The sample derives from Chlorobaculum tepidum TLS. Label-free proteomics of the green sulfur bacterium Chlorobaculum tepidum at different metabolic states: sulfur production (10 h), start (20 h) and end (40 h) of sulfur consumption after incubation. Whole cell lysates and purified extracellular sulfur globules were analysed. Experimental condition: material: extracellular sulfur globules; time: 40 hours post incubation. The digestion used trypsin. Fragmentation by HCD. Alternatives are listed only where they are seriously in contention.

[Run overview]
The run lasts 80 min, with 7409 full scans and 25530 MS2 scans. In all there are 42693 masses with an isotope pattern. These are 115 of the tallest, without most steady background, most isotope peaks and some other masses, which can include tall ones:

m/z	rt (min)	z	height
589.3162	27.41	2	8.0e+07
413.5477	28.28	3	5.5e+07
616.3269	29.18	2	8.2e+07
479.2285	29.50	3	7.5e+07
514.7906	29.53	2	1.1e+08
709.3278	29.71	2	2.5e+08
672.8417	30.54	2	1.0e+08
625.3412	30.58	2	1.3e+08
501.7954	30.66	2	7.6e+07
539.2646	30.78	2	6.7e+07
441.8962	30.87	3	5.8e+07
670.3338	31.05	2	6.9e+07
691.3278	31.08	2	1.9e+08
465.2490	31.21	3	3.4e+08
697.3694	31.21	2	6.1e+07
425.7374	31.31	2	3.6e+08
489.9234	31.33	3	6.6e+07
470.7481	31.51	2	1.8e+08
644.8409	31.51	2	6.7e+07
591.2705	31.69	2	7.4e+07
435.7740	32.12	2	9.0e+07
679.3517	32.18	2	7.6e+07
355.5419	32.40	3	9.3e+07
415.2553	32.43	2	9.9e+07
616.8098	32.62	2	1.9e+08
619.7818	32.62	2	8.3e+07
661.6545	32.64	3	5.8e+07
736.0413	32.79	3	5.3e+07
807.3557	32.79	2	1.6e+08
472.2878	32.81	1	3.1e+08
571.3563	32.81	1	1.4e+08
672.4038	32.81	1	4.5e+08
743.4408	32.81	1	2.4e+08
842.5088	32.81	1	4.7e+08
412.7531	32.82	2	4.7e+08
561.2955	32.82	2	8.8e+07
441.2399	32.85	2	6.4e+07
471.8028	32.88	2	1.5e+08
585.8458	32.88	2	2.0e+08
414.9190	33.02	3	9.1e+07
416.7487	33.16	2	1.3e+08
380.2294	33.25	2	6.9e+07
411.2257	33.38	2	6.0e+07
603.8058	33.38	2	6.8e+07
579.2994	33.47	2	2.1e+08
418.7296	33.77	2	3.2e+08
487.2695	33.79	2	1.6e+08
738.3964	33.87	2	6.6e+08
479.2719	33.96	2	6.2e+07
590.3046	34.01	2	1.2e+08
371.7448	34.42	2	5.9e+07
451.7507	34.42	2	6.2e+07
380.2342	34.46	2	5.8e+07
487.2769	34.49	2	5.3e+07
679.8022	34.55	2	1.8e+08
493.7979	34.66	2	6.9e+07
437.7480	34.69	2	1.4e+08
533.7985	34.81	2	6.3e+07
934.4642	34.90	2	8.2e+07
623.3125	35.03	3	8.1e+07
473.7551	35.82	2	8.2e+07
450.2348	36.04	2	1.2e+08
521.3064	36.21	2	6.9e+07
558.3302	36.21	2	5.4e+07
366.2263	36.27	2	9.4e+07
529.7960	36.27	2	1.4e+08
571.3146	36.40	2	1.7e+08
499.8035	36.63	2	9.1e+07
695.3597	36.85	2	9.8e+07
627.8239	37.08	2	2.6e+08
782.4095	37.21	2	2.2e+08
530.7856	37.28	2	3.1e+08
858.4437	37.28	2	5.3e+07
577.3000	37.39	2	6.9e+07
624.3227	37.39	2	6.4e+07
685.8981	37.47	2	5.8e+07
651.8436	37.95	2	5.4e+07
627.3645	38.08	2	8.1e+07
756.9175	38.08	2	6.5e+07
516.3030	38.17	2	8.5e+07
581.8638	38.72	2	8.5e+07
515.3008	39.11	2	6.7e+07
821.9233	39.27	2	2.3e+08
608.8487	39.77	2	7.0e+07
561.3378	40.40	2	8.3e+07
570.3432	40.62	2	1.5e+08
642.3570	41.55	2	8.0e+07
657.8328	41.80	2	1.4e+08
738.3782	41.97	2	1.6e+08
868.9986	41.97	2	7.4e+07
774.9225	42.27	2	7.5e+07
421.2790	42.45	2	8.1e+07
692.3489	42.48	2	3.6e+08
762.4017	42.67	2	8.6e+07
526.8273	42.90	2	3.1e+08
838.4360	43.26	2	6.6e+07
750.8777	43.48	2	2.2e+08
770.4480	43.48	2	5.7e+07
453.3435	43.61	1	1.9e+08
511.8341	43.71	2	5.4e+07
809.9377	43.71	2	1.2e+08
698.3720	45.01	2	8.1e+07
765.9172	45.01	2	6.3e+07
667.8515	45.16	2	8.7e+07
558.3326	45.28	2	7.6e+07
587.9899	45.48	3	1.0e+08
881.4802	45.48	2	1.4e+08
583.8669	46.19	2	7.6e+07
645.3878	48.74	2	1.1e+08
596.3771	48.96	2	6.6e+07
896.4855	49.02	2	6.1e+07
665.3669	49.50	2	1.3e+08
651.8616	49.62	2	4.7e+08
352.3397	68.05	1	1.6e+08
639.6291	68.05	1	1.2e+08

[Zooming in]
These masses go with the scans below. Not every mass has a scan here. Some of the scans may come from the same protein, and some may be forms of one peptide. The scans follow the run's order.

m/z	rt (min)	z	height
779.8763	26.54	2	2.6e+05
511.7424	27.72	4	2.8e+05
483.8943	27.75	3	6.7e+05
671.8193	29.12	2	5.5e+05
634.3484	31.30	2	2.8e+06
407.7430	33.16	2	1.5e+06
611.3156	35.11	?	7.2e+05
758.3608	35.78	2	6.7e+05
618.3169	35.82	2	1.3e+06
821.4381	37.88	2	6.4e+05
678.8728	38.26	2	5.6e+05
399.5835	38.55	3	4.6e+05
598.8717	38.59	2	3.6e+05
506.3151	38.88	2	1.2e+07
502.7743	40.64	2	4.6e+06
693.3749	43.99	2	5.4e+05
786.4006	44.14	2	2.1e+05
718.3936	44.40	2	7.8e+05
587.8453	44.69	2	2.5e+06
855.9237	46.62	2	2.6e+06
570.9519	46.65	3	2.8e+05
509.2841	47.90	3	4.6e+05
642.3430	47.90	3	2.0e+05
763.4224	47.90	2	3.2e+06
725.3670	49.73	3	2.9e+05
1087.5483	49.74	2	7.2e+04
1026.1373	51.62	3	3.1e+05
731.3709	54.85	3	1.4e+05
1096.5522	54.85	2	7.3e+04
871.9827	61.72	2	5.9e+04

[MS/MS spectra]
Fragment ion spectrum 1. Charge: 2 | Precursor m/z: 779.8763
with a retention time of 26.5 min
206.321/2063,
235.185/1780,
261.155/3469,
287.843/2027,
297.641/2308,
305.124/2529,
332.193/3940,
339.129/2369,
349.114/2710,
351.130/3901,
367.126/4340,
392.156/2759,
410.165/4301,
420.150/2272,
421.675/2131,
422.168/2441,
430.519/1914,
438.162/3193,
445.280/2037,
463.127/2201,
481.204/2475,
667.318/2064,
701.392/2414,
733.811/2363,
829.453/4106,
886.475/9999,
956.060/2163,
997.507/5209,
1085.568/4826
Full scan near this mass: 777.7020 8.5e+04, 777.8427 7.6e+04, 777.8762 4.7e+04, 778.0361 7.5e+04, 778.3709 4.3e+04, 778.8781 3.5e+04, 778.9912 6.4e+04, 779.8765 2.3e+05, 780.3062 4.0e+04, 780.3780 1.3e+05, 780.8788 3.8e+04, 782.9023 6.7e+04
Ions assigned: -
Peptide call: not identified

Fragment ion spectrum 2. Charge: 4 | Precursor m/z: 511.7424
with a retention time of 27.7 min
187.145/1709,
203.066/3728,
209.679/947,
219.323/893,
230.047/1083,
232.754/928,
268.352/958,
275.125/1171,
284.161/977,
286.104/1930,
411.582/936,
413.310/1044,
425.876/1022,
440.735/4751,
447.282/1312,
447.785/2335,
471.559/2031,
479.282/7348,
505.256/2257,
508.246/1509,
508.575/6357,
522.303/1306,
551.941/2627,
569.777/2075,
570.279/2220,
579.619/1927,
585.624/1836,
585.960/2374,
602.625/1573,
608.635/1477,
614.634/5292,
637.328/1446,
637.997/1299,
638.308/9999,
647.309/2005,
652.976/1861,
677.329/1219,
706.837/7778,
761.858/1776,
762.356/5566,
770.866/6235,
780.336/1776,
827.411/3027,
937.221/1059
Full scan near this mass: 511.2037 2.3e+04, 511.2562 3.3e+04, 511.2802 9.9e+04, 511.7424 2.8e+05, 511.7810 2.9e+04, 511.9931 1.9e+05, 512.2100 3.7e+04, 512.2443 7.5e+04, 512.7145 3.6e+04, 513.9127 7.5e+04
Ions assigned: 522.30 (y4), 637.33 (y5), 440.74 (y7++), 505.26 (y8++), 569.78 (y9++), 638.31 (y10++), 425.88 (y10+++), 706.84 (y11++), 471.56 (y11+++), 770.87 (y12++), 827.41 (y13++), 551.94 (y13+++), 585.62 (y14+++), 614.63 (y15+++), 652.98 (y16+++), 203.07 (b2), 761.86 (y12-H2O++), 762.36 (y12-NH3++), 275.13 (int HH), 570.28 (y9++ iso1), 585.96 (y14+++ iso1)
Peptide call: SDSTIQHHEESRDVTFR, secure, 99%

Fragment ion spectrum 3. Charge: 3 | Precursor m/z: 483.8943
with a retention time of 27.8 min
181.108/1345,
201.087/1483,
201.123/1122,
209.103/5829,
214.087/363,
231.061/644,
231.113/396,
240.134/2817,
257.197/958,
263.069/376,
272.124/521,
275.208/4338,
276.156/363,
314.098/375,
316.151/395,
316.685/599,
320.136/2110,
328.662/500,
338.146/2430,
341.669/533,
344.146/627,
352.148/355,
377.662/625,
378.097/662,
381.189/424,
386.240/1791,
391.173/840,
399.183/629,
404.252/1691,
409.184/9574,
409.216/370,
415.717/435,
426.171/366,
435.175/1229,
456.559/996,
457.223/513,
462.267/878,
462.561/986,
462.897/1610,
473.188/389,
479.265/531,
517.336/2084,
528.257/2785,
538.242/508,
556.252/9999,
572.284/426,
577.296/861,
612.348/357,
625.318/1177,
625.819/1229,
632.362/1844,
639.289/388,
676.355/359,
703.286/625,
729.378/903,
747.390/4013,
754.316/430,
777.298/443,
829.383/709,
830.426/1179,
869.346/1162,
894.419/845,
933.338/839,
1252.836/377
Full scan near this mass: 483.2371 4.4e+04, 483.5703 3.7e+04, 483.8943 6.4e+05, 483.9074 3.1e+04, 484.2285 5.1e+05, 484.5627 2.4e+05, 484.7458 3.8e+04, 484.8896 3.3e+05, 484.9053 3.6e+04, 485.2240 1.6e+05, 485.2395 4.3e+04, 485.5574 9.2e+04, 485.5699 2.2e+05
Ions assigned: 275.21 (y2), 404.25 (y3), 517.34 (y4), 632.36 (y5), 316.69 (y5++), 747.39 (y6), 894.42 (y7), 209.10 (b2), 338.15 (b3), 409.18 (b4), 556.25 (b5), 703.29 (b6), 352.15 (b6++), 933.34 (b8), 257.20 (y2-H2O), 386.24 (y3-H2O), 729.38 (y6-H2O), 830.43 (y7-CH4SO), 320.14 (b3-H2O), 391.17 (b4-H2O), 538.24 (b5-H2O), 639.29 (b6-CH4SO), 754.32 (b7-CH4SO), 869.35 (b8-CH4SO), 181.11 (a2), 381.19 (a4), 528.26 (a5), 462.56 (parent-CH4SO+++), 201.09 (int AE), 231.06 (int DD), 263.07 (int M(ox)D), 272.12 (int AEA), 344.15 (int DDI), 378.10 (int M(ox)DD), 473.19 (int DDIE), 462.90 (parent-CH4SO+++ iso1)
Peptide call: HAEAFM(ox)DDIEKK, secure, 99%

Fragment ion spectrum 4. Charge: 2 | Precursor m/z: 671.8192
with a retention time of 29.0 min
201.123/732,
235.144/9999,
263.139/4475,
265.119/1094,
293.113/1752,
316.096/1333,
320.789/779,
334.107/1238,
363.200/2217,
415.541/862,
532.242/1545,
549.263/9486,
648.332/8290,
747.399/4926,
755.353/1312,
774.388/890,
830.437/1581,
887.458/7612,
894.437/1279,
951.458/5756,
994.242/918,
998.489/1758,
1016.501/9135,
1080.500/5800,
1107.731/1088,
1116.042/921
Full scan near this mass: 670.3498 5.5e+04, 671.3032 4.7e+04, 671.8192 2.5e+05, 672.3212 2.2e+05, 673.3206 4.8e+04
Ions assigned: 363.20 (y3), 549.26 (y5), 648.33 (y6), 747.40 (y7), 894.44 (y8), 951.46 (y9), 1080.50 (y10), 263.14 (b2), 532.24 (y5-NH3), 830.44 (y8-CH4SO), 887.46 (y9-CH4SO), 1016.50 (y10-CH4SO), 235.14 (a2), 265.12 (int YE-CO), 293.11 (int YE), 316.10 (int EGM(ox)-H2O), 334.11 (int EGM(ox))
Peptide call: VYEGM(ox)VVGESTR, secure, 99%

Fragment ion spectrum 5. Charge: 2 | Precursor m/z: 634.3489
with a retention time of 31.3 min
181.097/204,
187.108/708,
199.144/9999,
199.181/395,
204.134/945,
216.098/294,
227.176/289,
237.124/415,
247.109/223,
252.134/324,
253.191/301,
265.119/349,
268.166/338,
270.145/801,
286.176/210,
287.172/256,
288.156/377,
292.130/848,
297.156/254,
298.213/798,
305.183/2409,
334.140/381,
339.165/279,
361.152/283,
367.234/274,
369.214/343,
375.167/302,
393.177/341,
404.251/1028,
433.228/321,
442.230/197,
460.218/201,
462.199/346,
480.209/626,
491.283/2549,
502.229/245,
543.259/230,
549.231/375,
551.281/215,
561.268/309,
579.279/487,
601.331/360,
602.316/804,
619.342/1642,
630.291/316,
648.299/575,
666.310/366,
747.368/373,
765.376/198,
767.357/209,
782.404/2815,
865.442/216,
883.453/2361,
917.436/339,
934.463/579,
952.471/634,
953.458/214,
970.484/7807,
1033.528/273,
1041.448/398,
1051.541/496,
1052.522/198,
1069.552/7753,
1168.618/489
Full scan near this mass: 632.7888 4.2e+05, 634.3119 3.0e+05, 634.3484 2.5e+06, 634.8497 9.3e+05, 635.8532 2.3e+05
Ions assigned: 204.13 (y2), 305.18 (y3), 404.25 (y4), 491.28 (y5), 619.34 (y6), 782.40 (y7), 883.45 (y8), 442.23 (y8++), 970.48 (y9), 1069.55 (y10), 1168.62 (y11), 199.14 (b2), 298.21 (b3), 187.11 (y2-NH3), 287.17 (y3-H2O), 288.16 (y3-NH3), 601.33 (y6-H2O), 602.32 (y6-NH3), 765.38 (y7-NH3), 865.44 (y8-H2O), 433.23 (y8-H2O++), 952.47 (y9-H2O), 953.46 (y9-NH3), 1051.54 (y10-H2O), 1052.52 (y10-NH3), 367.23 (b4-H2O), 216.10 (int QS), 237.12 (int TY-CO), 247.11 (int TY-H2O), 265.12 (int TY), 268.17 (int VVS-H2O), 286.18 (int VVS), 292.13 (int YQ), 375.17 (int TYQ-H2O), 393.18 (int TYQ), 480.21 (int STYQ)
Peptide call: VVVSTYQSVTGK, secure, 99%

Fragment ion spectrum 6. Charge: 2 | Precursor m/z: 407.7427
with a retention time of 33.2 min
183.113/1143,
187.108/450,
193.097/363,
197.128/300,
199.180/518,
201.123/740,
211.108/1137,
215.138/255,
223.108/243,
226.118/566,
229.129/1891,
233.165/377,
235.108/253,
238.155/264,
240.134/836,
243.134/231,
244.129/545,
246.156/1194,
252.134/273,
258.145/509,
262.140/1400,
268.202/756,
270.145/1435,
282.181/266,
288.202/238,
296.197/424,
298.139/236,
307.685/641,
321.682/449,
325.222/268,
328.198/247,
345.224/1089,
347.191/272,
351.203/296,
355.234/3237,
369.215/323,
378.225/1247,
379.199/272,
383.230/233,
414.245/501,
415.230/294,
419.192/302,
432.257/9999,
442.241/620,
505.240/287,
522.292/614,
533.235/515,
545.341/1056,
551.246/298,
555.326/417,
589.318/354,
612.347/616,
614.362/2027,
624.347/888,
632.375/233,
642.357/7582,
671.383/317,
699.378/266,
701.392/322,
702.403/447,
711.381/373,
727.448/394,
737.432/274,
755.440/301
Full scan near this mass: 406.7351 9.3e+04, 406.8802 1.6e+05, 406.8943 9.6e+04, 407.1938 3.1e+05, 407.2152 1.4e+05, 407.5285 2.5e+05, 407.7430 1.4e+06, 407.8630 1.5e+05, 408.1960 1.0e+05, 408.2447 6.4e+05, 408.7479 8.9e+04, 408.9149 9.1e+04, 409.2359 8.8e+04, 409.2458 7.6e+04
Ions assigned: 288.20 (y2), 701.39 (y6), 351.20 (y6++), 199.18 (a2)
Peptide call: ILNADLR, favoured, 65% / anything else, outside chance, 35%

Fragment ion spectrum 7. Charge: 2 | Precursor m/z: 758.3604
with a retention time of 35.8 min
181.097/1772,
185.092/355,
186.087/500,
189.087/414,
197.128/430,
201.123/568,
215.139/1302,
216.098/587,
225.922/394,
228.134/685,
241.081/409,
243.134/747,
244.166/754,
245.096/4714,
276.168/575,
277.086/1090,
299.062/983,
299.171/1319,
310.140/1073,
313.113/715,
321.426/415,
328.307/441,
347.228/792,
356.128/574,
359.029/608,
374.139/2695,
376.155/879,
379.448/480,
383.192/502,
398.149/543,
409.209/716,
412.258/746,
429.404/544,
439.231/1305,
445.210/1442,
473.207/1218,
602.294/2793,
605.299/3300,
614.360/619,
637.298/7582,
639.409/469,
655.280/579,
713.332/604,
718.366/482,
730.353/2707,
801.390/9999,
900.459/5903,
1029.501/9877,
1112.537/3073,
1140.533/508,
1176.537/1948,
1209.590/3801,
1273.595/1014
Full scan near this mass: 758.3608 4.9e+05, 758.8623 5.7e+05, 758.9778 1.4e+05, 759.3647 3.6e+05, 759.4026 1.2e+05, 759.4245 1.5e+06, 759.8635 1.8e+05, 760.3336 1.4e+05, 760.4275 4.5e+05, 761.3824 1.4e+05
Ions assigned: 276.17 (y2), 439.23 (y3), 602.29 (y4), 730.35 (y5), 801.39 (y6), 900.46 (y7), 1029.50 (y8), 1176.54 (y9), 1273.60 (y10), 637.30 (y10++), 243.13 (b2), 713.33 (y5-NH3), 1112.54 (y9-CH4SO), 1209.59 (y10-CH4SO), 605.30 (y10-CH4SO++), 215.14 (a2), 245.10 (int PM(ox)), 277.09 (int M(ox)E), 299.17 (int VAQ), 356.13 (int EPM(ox)-H2O), 374.14 (int EPM(ox)), 376.16 (int M(ox)EV), 473.21 (int PM(ox)EV)
Peptide call: IEPM(ox)EVAQYYTR, secure, 99%

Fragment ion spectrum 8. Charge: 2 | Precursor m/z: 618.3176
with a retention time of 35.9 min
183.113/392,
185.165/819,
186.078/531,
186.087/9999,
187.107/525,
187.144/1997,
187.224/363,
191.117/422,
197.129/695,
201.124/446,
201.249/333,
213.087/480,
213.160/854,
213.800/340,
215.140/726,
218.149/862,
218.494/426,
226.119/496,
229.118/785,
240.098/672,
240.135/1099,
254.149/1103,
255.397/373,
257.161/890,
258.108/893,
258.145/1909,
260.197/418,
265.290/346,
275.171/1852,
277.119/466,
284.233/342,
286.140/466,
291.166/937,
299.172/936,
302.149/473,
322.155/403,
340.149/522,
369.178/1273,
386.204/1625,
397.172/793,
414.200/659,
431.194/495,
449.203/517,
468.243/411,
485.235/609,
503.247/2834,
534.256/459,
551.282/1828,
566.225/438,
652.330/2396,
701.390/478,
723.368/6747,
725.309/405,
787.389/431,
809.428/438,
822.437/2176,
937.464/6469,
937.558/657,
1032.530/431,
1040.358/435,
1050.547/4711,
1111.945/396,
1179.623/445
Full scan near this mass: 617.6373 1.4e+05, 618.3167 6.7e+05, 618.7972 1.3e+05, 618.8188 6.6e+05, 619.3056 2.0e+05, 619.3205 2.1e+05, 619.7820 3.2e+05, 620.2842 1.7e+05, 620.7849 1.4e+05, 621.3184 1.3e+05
Ions assigned: 275.17 (y2), 551.28 (y4), 652.33 (y5), 723.37 (y6), 822.44 (y7), 937.46 (y8), 1050.55 (y9), 186.09 (b2), 299.17 (b3), 414.20 (b4), 257.16 (y2-H2O), 258.15 (y2-NH3), 386.20 (y3-H2O), 534.26 (y4-NH3), 1032.53 (y9-H2O), 397.17 (b4-NH3), 201.12 (int LD-CO), 229.12 (int LD), 240.10 (int EQ-H2O), 258.11 (int EQ), 277.12 (int FE), 286.14 (int DVA), 449.20 (int ATFE)
Peptide call: GQLDVATFEQK, secure, 99%

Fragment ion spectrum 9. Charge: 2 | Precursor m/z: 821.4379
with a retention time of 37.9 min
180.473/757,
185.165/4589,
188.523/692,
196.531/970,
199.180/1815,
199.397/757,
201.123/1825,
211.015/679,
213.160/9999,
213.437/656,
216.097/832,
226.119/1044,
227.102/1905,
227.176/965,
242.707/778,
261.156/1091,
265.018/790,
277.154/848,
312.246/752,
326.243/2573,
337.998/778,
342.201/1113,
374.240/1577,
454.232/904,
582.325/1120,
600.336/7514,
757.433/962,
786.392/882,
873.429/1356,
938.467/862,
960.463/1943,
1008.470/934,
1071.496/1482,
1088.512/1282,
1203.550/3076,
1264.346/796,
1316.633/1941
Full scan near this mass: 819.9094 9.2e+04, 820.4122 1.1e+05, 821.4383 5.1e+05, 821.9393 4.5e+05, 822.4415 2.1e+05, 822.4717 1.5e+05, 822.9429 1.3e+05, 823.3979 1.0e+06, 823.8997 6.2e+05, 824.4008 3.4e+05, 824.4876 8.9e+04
Ions assigned: 261.16 (y2), 374.24 (y3), 600.34 (y5), 786.39 (y7), 873.43 (y8), 960.46 (y9), 1088.51 (y10), 1203.55 (y11), 1316.63 (y12), 213.16 (b2), 326.24 (b3), 582.33 (y5-H2O), 1071.50 (y10-NH3), 185.17 (a2), 199.18 (int II-CO), 216.10 (int QS), 227.10 (int EP), 227.18 (int II), 342.20 (int IID), 454.23 (int PELN)
Peptide call: LVIIDQSSGEPELNK, secure, 99%

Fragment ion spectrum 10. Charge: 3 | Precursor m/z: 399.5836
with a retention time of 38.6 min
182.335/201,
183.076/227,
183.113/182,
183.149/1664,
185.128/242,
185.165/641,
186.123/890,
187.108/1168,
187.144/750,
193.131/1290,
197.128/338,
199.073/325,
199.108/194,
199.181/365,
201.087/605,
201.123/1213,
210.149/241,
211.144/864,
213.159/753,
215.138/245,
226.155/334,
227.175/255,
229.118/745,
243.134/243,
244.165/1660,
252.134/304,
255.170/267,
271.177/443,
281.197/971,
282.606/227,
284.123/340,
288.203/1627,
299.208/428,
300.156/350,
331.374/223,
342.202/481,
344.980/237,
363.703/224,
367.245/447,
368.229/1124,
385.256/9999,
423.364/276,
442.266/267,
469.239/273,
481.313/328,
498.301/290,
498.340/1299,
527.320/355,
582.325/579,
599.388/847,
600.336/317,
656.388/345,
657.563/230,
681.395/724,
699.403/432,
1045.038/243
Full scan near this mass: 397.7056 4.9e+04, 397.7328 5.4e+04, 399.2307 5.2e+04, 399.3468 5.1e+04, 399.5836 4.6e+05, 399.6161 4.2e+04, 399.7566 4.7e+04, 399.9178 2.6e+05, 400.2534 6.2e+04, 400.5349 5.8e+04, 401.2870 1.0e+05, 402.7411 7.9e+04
Ions assigned: 288.20 (y2), 385.26 (y3), 193.13 (y3++), 498.34 (y4), 599.39 (y5), 186.12 (b2), 299.21 (b3), 527.32 (b5), 699.40 (b7), 271.18 (y2-NH3), 367.25 (y3-H2O), 368.23 (y3-NH3), 481.31 (y4-NH3), 281.20 (b3-H2O), 681.40 (b7-H2O), 183.08 (int EA-H2O), 183.15 (int LP-CO), 185.17 (int LV-CO), 187.14 (int TL-CO), 197.13 (int TL-H2O), 201.09 (int EA), 201.12 (int VE-CO), 211.14 (int LP), 213.16 (int LV), 215.14 (int TL), 229.12 (int VE), 300.16 (int VEA), 342.20 (int LVE)
Peptide call: GKLVEATLPIR, secure, 99%

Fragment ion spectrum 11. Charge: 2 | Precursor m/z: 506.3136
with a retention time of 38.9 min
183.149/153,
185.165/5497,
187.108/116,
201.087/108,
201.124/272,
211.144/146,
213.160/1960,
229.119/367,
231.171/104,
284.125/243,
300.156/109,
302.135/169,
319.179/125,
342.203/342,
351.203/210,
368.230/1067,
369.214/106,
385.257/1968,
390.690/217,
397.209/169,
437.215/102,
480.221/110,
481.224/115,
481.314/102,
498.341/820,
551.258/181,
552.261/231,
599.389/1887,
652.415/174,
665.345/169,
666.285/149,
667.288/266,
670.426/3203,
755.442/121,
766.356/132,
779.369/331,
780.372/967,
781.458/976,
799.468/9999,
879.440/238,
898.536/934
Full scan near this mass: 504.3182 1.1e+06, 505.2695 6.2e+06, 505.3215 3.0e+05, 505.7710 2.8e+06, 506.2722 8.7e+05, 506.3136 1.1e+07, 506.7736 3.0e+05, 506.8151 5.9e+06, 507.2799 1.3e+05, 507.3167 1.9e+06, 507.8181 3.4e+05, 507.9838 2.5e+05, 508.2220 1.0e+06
Relative to scan 10, this peptide measures about 185.12 Da lighter. Shared peaks include scan 10's y3, y4 and y5. Moved by the same mass: scan 10's b5 to 342.20 (b3 here).
Ions assigned: 385.26 (y3), 498.34 (y4), 599.39 (y5), 670.43 (y6), 799.47 (y7), 898.54 (y8), 213.16 (b2), 342.20 (b3), 368.23 (y3-NH3), 481.31 (y4-NH3), 652.42 (y6-H2O), 781.46 (y7-H2O), 185.17 (a2), 183.15 (int LP-CO), 201.09 (int EA), 201.12 (int VE-CO), 211.14 (int LP), 229.12 (int VE), 284.13 (int EAT-H2O), 300.16 (int VEA), 302.14 (int EAT)
Peptide call: LVEATLPIR, secure, 99%

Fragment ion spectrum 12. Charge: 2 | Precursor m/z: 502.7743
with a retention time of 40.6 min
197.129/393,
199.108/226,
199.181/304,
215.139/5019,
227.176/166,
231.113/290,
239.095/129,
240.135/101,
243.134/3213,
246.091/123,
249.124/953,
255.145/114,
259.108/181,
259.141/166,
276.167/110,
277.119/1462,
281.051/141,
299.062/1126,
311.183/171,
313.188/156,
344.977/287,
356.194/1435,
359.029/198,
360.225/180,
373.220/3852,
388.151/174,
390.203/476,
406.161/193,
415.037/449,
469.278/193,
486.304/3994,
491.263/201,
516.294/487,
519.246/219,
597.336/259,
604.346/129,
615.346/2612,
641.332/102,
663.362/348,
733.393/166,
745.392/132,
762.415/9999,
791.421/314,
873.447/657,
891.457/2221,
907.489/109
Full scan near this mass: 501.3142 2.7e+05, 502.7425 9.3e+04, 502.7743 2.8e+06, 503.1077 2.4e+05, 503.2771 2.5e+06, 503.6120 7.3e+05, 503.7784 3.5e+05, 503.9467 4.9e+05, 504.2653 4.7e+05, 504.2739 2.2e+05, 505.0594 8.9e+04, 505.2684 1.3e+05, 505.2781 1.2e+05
Ions assigned: 276.17 (y2), 373.22 (y3), 486.30 (y4), 615.35 (y5), 762.42 (y6), 891.46 (y7), 243.13 (b2), 390.20 (b3), 519.25 (b4), 259.14 (y2-NH3), 356.19 (y3-NH3), 469.28 (y4-NH3), 597.34 (y5-H2O), 745.39 (y6-NH3), 873.45 (y7-H2O), 215.14 (a2), 199.11 (int PT), 249.12 (int EF-CO), 259.11 (int EF-H2O), 277.12 (int EF), 388.15 (int EFE-H2O), 406.16 (int EFE)
Peptide call: LEFEIPTR, secure, 99%

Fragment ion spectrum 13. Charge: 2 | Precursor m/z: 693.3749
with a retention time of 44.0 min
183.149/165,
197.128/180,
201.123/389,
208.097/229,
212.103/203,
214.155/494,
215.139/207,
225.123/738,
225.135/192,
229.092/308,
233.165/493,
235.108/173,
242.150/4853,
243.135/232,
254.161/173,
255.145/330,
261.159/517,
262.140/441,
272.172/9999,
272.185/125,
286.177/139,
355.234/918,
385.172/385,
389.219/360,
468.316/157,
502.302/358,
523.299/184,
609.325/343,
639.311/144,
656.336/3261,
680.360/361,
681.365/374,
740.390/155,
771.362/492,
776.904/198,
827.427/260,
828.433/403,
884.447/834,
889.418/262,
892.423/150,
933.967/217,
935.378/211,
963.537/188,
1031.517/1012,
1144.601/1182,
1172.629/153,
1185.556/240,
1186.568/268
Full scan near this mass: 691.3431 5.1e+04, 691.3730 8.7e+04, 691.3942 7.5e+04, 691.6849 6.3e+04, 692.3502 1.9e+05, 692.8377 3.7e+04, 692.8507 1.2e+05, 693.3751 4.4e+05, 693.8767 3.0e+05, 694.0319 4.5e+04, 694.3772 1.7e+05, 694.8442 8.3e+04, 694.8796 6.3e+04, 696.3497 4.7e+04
Ions assigned: 272.17 (y2), 656.34 (y6), 771.36 (y7), 884.45 (y8), 1031.52 (y9), 1144.60 (y10), 242.15 (b2), 355.23 (b3), 502.30 (b4), 254.16 (y2-H2O), 255.15 (y2-NH3), 639.31 (y6-NH3), 225.12 (b2-NH3), 214.16 (a2), 233.17 (int IF-CO), 261.16 (int IF), 385.17 (int DPTA), 389.22 (int QIF)
Peptide call: IQIFLDPTADPR, secure, 99%

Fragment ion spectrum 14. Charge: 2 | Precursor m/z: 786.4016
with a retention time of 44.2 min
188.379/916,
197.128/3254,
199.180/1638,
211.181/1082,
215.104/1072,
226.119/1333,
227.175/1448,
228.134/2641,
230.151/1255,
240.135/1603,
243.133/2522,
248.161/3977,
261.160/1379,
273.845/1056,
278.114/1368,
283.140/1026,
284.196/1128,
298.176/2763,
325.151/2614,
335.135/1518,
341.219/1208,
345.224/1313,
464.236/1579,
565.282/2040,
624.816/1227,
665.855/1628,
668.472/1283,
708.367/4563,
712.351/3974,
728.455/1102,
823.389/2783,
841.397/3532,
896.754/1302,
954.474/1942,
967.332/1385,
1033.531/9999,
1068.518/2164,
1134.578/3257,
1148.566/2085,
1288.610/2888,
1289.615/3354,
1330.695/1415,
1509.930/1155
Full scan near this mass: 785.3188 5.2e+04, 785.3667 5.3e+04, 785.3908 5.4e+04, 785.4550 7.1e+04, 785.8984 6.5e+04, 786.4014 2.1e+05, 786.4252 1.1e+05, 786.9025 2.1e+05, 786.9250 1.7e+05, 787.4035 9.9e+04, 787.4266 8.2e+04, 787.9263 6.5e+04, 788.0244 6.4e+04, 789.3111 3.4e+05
Ions assigned: 248.16 (y2), 464.24 (y4), 565.28 (y5), 712.35 (y6), 841.40 (y7), 954.47 (y8), 1068.52 (y9), 1288.61 (y11), 284.20 (b3), 341.22 (b4), 230.15 (y2-H2O), 823.39 (y7-H2O), 335.14 (int GYN), 1289.62 (y11 iso1)
Peptide call: GLIGYNLEFTTDTK, secure, 99%

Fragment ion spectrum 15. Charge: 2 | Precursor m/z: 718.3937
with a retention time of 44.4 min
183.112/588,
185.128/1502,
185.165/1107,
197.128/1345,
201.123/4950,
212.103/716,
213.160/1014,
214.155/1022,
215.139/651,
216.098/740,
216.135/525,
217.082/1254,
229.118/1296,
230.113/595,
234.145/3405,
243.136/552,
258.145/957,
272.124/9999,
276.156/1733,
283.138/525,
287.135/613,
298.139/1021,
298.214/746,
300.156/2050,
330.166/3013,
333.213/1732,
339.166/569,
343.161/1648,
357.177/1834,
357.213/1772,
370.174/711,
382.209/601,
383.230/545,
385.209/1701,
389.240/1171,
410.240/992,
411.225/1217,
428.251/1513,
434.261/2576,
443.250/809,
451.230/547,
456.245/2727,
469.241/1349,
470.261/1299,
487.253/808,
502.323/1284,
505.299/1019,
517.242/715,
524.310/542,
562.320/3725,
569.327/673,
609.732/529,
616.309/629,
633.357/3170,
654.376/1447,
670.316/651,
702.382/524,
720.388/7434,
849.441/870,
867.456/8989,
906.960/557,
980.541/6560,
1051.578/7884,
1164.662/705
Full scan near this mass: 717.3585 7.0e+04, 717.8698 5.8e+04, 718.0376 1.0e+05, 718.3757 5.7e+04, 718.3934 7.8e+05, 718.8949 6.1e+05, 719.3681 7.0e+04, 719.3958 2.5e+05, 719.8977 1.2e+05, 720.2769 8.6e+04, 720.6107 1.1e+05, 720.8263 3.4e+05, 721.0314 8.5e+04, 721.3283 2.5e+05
Ions assigned: 234.15 (y2), 333.21 (y3), 434.26 (y4), 505.30 (y5), 562.32 (y6), 633.36 (y7), 720.39 (y8), 867.46 (y9), 980.54 (y10), 1051.58 (y11), 1164.66 (y12), 272.12 (b3), 385.21 (b4), 456.25 (b5), 569.33 (b6), 216.14 (y2-H2O), 702.38 (y8-H2O), 849.44 (y9-H2O), 357.21 (a4), 428.25 (a5), 183.11 (int TV-H2O), 185.13 (int IA), 201.12 (int TV), 212.10 (int GAT-H2O), 216.10 (int SAG), 229.12 (int DI), 230.11 (int GAT), 287.14 (int SAGA), 298.21 (int IAL), 300.16 (int DIA)
Peptide call: GVDIALFSAGATVSK, secure, 99%

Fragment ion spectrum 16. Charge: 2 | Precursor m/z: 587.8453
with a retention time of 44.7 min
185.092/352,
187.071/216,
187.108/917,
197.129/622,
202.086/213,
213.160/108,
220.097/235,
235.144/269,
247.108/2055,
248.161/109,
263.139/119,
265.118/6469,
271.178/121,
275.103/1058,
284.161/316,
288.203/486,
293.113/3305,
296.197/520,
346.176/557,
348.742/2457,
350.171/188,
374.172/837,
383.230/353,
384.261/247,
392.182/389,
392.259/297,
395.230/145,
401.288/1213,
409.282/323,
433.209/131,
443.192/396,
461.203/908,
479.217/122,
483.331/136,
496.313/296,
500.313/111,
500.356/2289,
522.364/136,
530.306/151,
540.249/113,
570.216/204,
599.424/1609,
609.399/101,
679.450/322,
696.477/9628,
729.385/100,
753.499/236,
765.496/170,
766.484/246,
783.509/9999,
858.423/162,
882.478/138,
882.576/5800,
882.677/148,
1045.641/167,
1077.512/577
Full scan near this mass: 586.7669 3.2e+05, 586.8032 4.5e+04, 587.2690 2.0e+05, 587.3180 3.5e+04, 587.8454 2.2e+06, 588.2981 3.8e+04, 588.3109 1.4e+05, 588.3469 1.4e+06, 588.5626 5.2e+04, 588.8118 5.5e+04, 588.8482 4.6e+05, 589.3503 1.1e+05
Ions assigned: 288.20 (y2), 401.29 (y3), 500.36 (y4), 599.42 (y5), 696.48 (y6), 348.74 (y6++), 783.51 (y7), 392.26 (y7++), 882.58 (y8), 1045.64 (y9), 293.11 (b2), 392.18 (b3), 479.22 (b4), 271.18 (y2-NH3), 384.26 (y3-NH3), 483.33 (y4-NH3), 679.45 (y6-NH3), 765.50 (y7-H2O), 766.48 (y7-NH3), 275.10 (b2-H2O), 374.17 (b3-H2O), 461.20 (b4-H2O), 265.12 (a2), 185.09 (int SP), 187.11 (int VS), 197.13 (int PV), 213.16 (int VL), 235.14 (int YV-CO), 263.14 (int YV), 284.16 (int VSP), 296.20 (int PVV), 350.17 (int YVS), 383.23 (int VSPV), 409.28 (int PVVL), 522.36 (int PVVLL)
Peptide call: EYVSPVVLLR, secure, 99%

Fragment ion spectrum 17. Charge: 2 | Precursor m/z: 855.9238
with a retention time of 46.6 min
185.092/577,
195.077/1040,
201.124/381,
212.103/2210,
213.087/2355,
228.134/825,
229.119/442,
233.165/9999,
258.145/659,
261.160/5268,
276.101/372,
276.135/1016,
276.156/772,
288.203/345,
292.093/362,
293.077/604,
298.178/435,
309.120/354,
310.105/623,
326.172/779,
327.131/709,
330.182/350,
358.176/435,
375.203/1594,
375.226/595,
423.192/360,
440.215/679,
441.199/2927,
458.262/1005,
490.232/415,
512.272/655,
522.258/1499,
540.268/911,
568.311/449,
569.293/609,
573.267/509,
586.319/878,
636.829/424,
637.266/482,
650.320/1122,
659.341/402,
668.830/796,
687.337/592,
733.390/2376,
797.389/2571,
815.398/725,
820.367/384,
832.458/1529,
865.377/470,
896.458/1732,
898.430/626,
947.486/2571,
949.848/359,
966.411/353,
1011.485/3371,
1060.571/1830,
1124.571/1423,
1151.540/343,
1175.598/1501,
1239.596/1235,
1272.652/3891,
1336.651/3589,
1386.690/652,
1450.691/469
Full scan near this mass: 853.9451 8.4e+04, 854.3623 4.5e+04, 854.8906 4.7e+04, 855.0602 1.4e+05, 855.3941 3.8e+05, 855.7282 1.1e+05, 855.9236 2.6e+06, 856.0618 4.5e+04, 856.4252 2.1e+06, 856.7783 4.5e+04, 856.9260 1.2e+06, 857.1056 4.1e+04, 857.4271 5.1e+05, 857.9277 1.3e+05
Ions assigned: 276.16 (y2), 375.23 (y3), 522.26 (y4), 650.32 (y5), 797.39 (y6), 896.46 (y7), 1011.49 (y8), 1124.57 (y9), 1239.60 (y10), 1336.65 (y11), 668.83 (y11++), 1450.69 (y12), 261.16 (b2), 375.20 (b3), 815.40 (b7), 258.15 (y2-H2O), 458.26 (y4-CH4SO), 586.32 (y5-CH4SO), 733.39 (y6-CH4SO), 832.46 (y7-CH4SO), 440.22 (y7-NH3++), 947.49 (y8-CH4SO), 1060.57 (y9-CH4SO), 1175.60 (y10-CH4SO), 1272.65 (y11-CH4SO), 636.83 (y11-CH4SO++), 1386.69 (y12-CH4SO), 358.18 (b3-NH3), 233.17 (a2), 185.09 (int PD-CO), 201.12 (int DI-CO), 212.10 (int NP), 213.09 (int PD), 228.13 (int LN), 229.12 (int DI), 276.10 (int QM(ox)), 276.14 (int FQ), 326.17 (int PDI), 327.13 (int NPD), 441.20 (int PDID), 490.23 (int DVFQ), 540.27 (int PDIDV), 687.34 (int PDIDVF)
Peptide call: FLNPDIDVFQM(ox)VEK, secure, 99%

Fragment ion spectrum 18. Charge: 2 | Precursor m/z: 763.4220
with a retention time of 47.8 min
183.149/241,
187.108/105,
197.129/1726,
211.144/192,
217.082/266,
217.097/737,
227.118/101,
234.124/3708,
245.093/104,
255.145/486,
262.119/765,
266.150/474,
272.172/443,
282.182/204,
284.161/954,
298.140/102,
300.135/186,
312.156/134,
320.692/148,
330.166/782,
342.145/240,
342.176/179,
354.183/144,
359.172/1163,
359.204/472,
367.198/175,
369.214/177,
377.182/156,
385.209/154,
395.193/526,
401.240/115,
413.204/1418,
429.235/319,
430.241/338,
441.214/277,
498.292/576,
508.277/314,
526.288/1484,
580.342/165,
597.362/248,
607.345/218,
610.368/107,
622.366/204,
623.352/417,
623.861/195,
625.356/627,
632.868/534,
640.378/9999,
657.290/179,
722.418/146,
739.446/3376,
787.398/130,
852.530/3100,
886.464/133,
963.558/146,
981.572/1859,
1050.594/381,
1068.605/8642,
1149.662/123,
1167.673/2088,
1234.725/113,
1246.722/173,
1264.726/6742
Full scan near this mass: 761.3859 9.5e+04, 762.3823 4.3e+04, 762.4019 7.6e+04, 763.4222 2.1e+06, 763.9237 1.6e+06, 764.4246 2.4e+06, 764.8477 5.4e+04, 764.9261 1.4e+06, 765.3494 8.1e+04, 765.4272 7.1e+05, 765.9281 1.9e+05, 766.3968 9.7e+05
Ions assigned: 272.17 (y2), 359.20 (y3), 430.24 (y4), 640.38 (y6), 739.45 (y7), 852.53 (y8), 981.57 (y9), 1068.61 (y10), 1167.67 (y11), 1264.73 (y12), 632.87 (y12++), 262.12 (b2), 359.17 (b3), 787.40 (b7), 886.46 (b8), 255.15 (y2-NH3), 342.18 (y3-NH3), 622.37 (y6-H2O), 623.35 (y6-NH3), 722.42 (y7-NH3), 963.56 (y9-H2O), 1050.59 (y10-H2O), 526.29 (y10-NH3++), 1149.66 (y11-H2O), 1246.72 (y12-H2O), 623.86 (y12-H2O++), 245.09 (b2-NH3), 342.15 (b3-NH3), 441.21 (b4-NH3), 657.29 (b6-NH3), 234.12 (a2), 183.15 (int PL-CO), 187.11 (int VS), 197.13 (int PV), 211.14 (int PL), 217.08 (int SE), 266.15 (int PVS-H2O), 282.18 (int PLA), 284.16 (int PVS), 312.16 (int SEL-H2O), 330.17 (int SEL), 369.21 (int PLAS), 413.20 (int PVSE), 429.24 (int VSEL), 625.36 (int PVSELV)
Peptide call: NFPVSELVPLASPR, secure, 99%

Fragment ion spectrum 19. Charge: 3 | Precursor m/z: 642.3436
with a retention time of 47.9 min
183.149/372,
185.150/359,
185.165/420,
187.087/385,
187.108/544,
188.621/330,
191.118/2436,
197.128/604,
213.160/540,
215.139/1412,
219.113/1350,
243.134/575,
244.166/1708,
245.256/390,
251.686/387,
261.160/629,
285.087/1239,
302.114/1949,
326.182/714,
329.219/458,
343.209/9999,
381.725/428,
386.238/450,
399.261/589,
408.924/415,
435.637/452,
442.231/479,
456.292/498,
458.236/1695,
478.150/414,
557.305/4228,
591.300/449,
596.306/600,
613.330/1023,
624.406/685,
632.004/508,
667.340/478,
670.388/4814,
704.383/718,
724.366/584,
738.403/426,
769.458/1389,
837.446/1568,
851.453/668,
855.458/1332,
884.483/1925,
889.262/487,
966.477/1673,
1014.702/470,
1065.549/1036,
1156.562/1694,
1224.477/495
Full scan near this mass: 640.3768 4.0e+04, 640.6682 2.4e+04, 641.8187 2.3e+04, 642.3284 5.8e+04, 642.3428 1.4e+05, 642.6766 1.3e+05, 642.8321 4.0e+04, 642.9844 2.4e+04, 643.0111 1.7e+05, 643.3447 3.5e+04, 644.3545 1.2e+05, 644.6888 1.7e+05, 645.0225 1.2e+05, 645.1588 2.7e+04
Ions assigned: 343.21 (y3), 458.24 (y4), 557.31 (y5), 670.39 (y6), 769.46 (y7), 884.48 (y8), 243.13 (b2), 855.46 (b8), 1156.56 (b10), 326.18 (y3-NH3), 596.31 (b5-H2O), 667.34 (b6-H2O), 724.37 (b7-H2O), 837.45 (b8-H2O), 215.14 (a2), 185.17 (int VL-CO), 213.16 (int VL), 302.11 (int WD)
Peptide call: ELNKEAGLWDVLVDPAR, secure, 99%

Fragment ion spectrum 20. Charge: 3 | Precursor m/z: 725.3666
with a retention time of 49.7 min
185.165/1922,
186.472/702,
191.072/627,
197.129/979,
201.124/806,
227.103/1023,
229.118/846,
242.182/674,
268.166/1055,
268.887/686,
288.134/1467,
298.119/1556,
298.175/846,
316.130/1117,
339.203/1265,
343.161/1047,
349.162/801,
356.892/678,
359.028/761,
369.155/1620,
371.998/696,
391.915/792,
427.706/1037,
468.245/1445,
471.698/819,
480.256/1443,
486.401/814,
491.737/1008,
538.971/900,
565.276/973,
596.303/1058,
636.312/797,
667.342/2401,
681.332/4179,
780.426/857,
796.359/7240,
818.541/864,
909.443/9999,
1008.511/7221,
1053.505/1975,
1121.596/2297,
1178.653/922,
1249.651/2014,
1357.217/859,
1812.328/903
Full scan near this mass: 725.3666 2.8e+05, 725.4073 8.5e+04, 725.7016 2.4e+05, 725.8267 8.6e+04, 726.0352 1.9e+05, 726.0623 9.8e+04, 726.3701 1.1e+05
Ions assigned: 480.26 (y4), 681.33 (y6), 796.36 (y7), 909.44 (y8), 1008.51 (y9), 1121.60 (y10), 1249.65 (y12), 316.13 (b2), 1053.51 (b11), 298.12 (b2-H2O), 369.16 (b3-H2O), 565.28 (b5-H2O), 636.31 (b6-H2O), 288.13 (a2), 197.13 (int PV), 201.12 (int ID-CO), 229.12 (int ID), 268.17 (int APV), 339.20 (int APVA), 343.16 (int IDN), 468.25 (int PVAAE)
Peptide call: EWAPVAAEAGAIVIDNSSAFR, probable, 90%

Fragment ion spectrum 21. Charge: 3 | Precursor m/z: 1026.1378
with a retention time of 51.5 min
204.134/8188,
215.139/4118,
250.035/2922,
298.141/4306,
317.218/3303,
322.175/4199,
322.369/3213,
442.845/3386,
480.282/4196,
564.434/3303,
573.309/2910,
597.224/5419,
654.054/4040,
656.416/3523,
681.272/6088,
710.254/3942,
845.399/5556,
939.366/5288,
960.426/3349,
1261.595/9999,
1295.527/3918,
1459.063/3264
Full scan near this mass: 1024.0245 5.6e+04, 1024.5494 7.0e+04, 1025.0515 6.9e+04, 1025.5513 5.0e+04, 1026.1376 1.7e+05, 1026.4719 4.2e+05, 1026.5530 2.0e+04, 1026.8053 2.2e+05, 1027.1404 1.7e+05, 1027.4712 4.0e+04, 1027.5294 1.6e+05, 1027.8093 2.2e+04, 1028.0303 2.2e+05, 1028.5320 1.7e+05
Ions assigned: 204.13 (y2), 317.22 (y3), 480.28 (y4), 845.40 (y7), 960.43 (y8), 1261.60 (y11), 322.18 (b3-H2O), 215.14 (a2), 298.14 (int APE)
Peptide call: EIPAPEADDDAGFQM(ox)LVTSLDYSDYIGK, uncertain, 60% / anything else, uncertain, 40%

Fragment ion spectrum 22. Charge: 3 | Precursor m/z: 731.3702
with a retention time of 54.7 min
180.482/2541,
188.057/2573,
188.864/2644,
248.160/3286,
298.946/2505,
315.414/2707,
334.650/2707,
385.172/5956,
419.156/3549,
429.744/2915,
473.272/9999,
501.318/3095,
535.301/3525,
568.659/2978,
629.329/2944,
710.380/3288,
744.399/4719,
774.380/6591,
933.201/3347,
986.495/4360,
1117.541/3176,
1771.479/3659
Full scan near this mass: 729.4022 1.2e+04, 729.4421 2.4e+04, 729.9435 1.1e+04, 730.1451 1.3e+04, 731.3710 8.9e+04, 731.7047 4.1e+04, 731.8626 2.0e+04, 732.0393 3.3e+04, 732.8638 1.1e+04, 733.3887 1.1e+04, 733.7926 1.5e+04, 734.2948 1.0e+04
Ions assigned: 248.16 (y2), 473.27 (y4), 774.38 (y7), 419.16 (b4), 744.40 (b7), 710.38 (y7-CH4SO), 986.50 (y9-CH4SO)
Peptide call: M(ox)VDGVLLLVDAFEGPM(ox)PQTK, probable, 90%

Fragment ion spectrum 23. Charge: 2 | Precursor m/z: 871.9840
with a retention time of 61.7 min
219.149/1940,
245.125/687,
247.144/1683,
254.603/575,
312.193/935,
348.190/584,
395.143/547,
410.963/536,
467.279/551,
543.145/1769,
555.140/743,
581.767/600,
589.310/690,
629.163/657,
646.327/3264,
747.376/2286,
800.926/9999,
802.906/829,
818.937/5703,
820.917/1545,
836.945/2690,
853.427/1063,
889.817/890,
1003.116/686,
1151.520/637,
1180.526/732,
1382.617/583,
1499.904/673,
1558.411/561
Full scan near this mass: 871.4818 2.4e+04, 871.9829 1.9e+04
Ions assigned: -
Peptide call: no confident match

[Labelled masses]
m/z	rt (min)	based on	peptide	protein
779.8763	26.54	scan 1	not assigned	-
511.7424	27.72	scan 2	SDSTIQHHEESRDVTFR	Succinate/fumarate oxidoreductase, iron-sulfur protein, putative (Q8KAW0)
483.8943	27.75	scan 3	HAEAFM(ox)DDIEKK	Succinate/fumarate oxidoreductase, iron-sulfur protein, putative (Q8KAW0)
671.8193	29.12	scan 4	VYEGM(ox)VVGESTR	typA
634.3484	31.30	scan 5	VVVSTYQSVTGK	asd
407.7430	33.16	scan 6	ILNADLR (uncertain)	typA, if the peptide is right
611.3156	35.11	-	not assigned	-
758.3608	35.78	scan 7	IEPM(ox)EVAQYYTR	cysS
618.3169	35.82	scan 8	GQLDVATFEQK	cysS
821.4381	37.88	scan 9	LVIIDQSSGEPELNK	Helicase HerA central domain-containing protein (Q8KB74)
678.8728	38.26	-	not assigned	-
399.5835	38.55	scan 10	GKLVEATLPIR	Succinate/fumarate oxidoreductase, iron-sulfur protein, putative (Q8KAW0)
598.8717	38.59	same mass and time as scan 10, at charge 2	GKLVEATLPIR	Succinate/fumarate oxidoreductase, iron-sulfur protein, putative (Q8KAW0)
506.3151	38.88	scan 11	LVEATLPIR	Succinate/fumarate oxidoreductase, iron-sulfur protein, putative (Q8KAW0)
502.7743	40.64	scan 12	LEFEIPTR	typA
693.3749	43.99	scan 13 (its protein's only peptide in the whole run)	IQIFLDPTADPR	rodA (rests on one peptide)
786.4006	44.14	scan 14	GLIGYNLEFTTDTK	typA
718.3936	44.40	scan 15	GVDIALFSAGATVSK	asd
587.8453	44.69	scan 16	EYVSPVVLLR	Succinate/fumarate oxidoreductase, iron-sulfur protein, putative (Q8KAW0)
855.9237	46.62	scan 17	FLNPDIDVFQM(ox)VEK	queA-2
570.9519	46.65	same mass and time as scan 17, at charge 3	FLNPDIDVFQM(ox)VEK	queA-2
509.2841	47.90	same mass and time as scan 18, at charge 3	NFPVSELVPLASPR	asd
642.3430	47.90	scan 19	ELNKEAGLWDVLVDPAR	queA-2
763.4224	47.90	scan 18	NFPVSELVPLASPR	asd
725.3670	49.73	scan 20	EWAPVAAEAGAIVIDNSSAFR	asd
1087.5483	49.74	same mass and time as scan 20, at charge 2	EWAPVAAEAGAIVIDNSSAFR	asd
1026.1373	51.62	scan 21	EIPAPEADDDAGFQM(ox)LVTSLDYSDYIGK (uncertain)	typA, if the peptide is right
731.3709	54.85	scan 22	M(ox)VDGVLLLVDAFEGPM(ox)PQTK	typA
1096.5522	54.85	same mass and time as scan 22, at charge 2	M(ox)VDGVLLLVDAFEGPM(ox)PQTK	typA
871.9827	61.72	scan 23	not assigned	-

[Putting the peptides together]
- Scans 2, 3, 10, 11 and 16: 5 peptides of Succinate/fumarate oxidoreductase, iron-sulfur protein, putative (CT2041, Q8KAW0). These scans cover residues 2-18, 183-192 and 262-284 of its 345 residues.
- Scans 4, 12, 14 and 22: 4 peptides of Large ribosomal subunit assembly factor BipA (typA, Q8KCJ5). These scans cover residues 93-112, 441-462 and 519-530 of its 609 residues. Scans 6 and 21 may belong here too.
- Scans 5, 15, 18 and 20: 4 peptides of Aspartate-semialdehyde dehydrogenase (asd, Q8KB62). These scans cover residues 30-43, 68-103 and 157-168 of its 338 residues.
- Scans 7 and 8: 2 peptides of Cysteine--tRNA ligase (cysS, Q8KAK2). These scans cover residues 99-110 and 351-361 of its 487 residues.
- Scans 17 and 19: 2 peptides of S-adenosylmethionine:tRNA ribosyltransferase-isomerase (queA-2, Q8KCU4). These scans cover residues 86-102 and 133-146 of its 346 residues.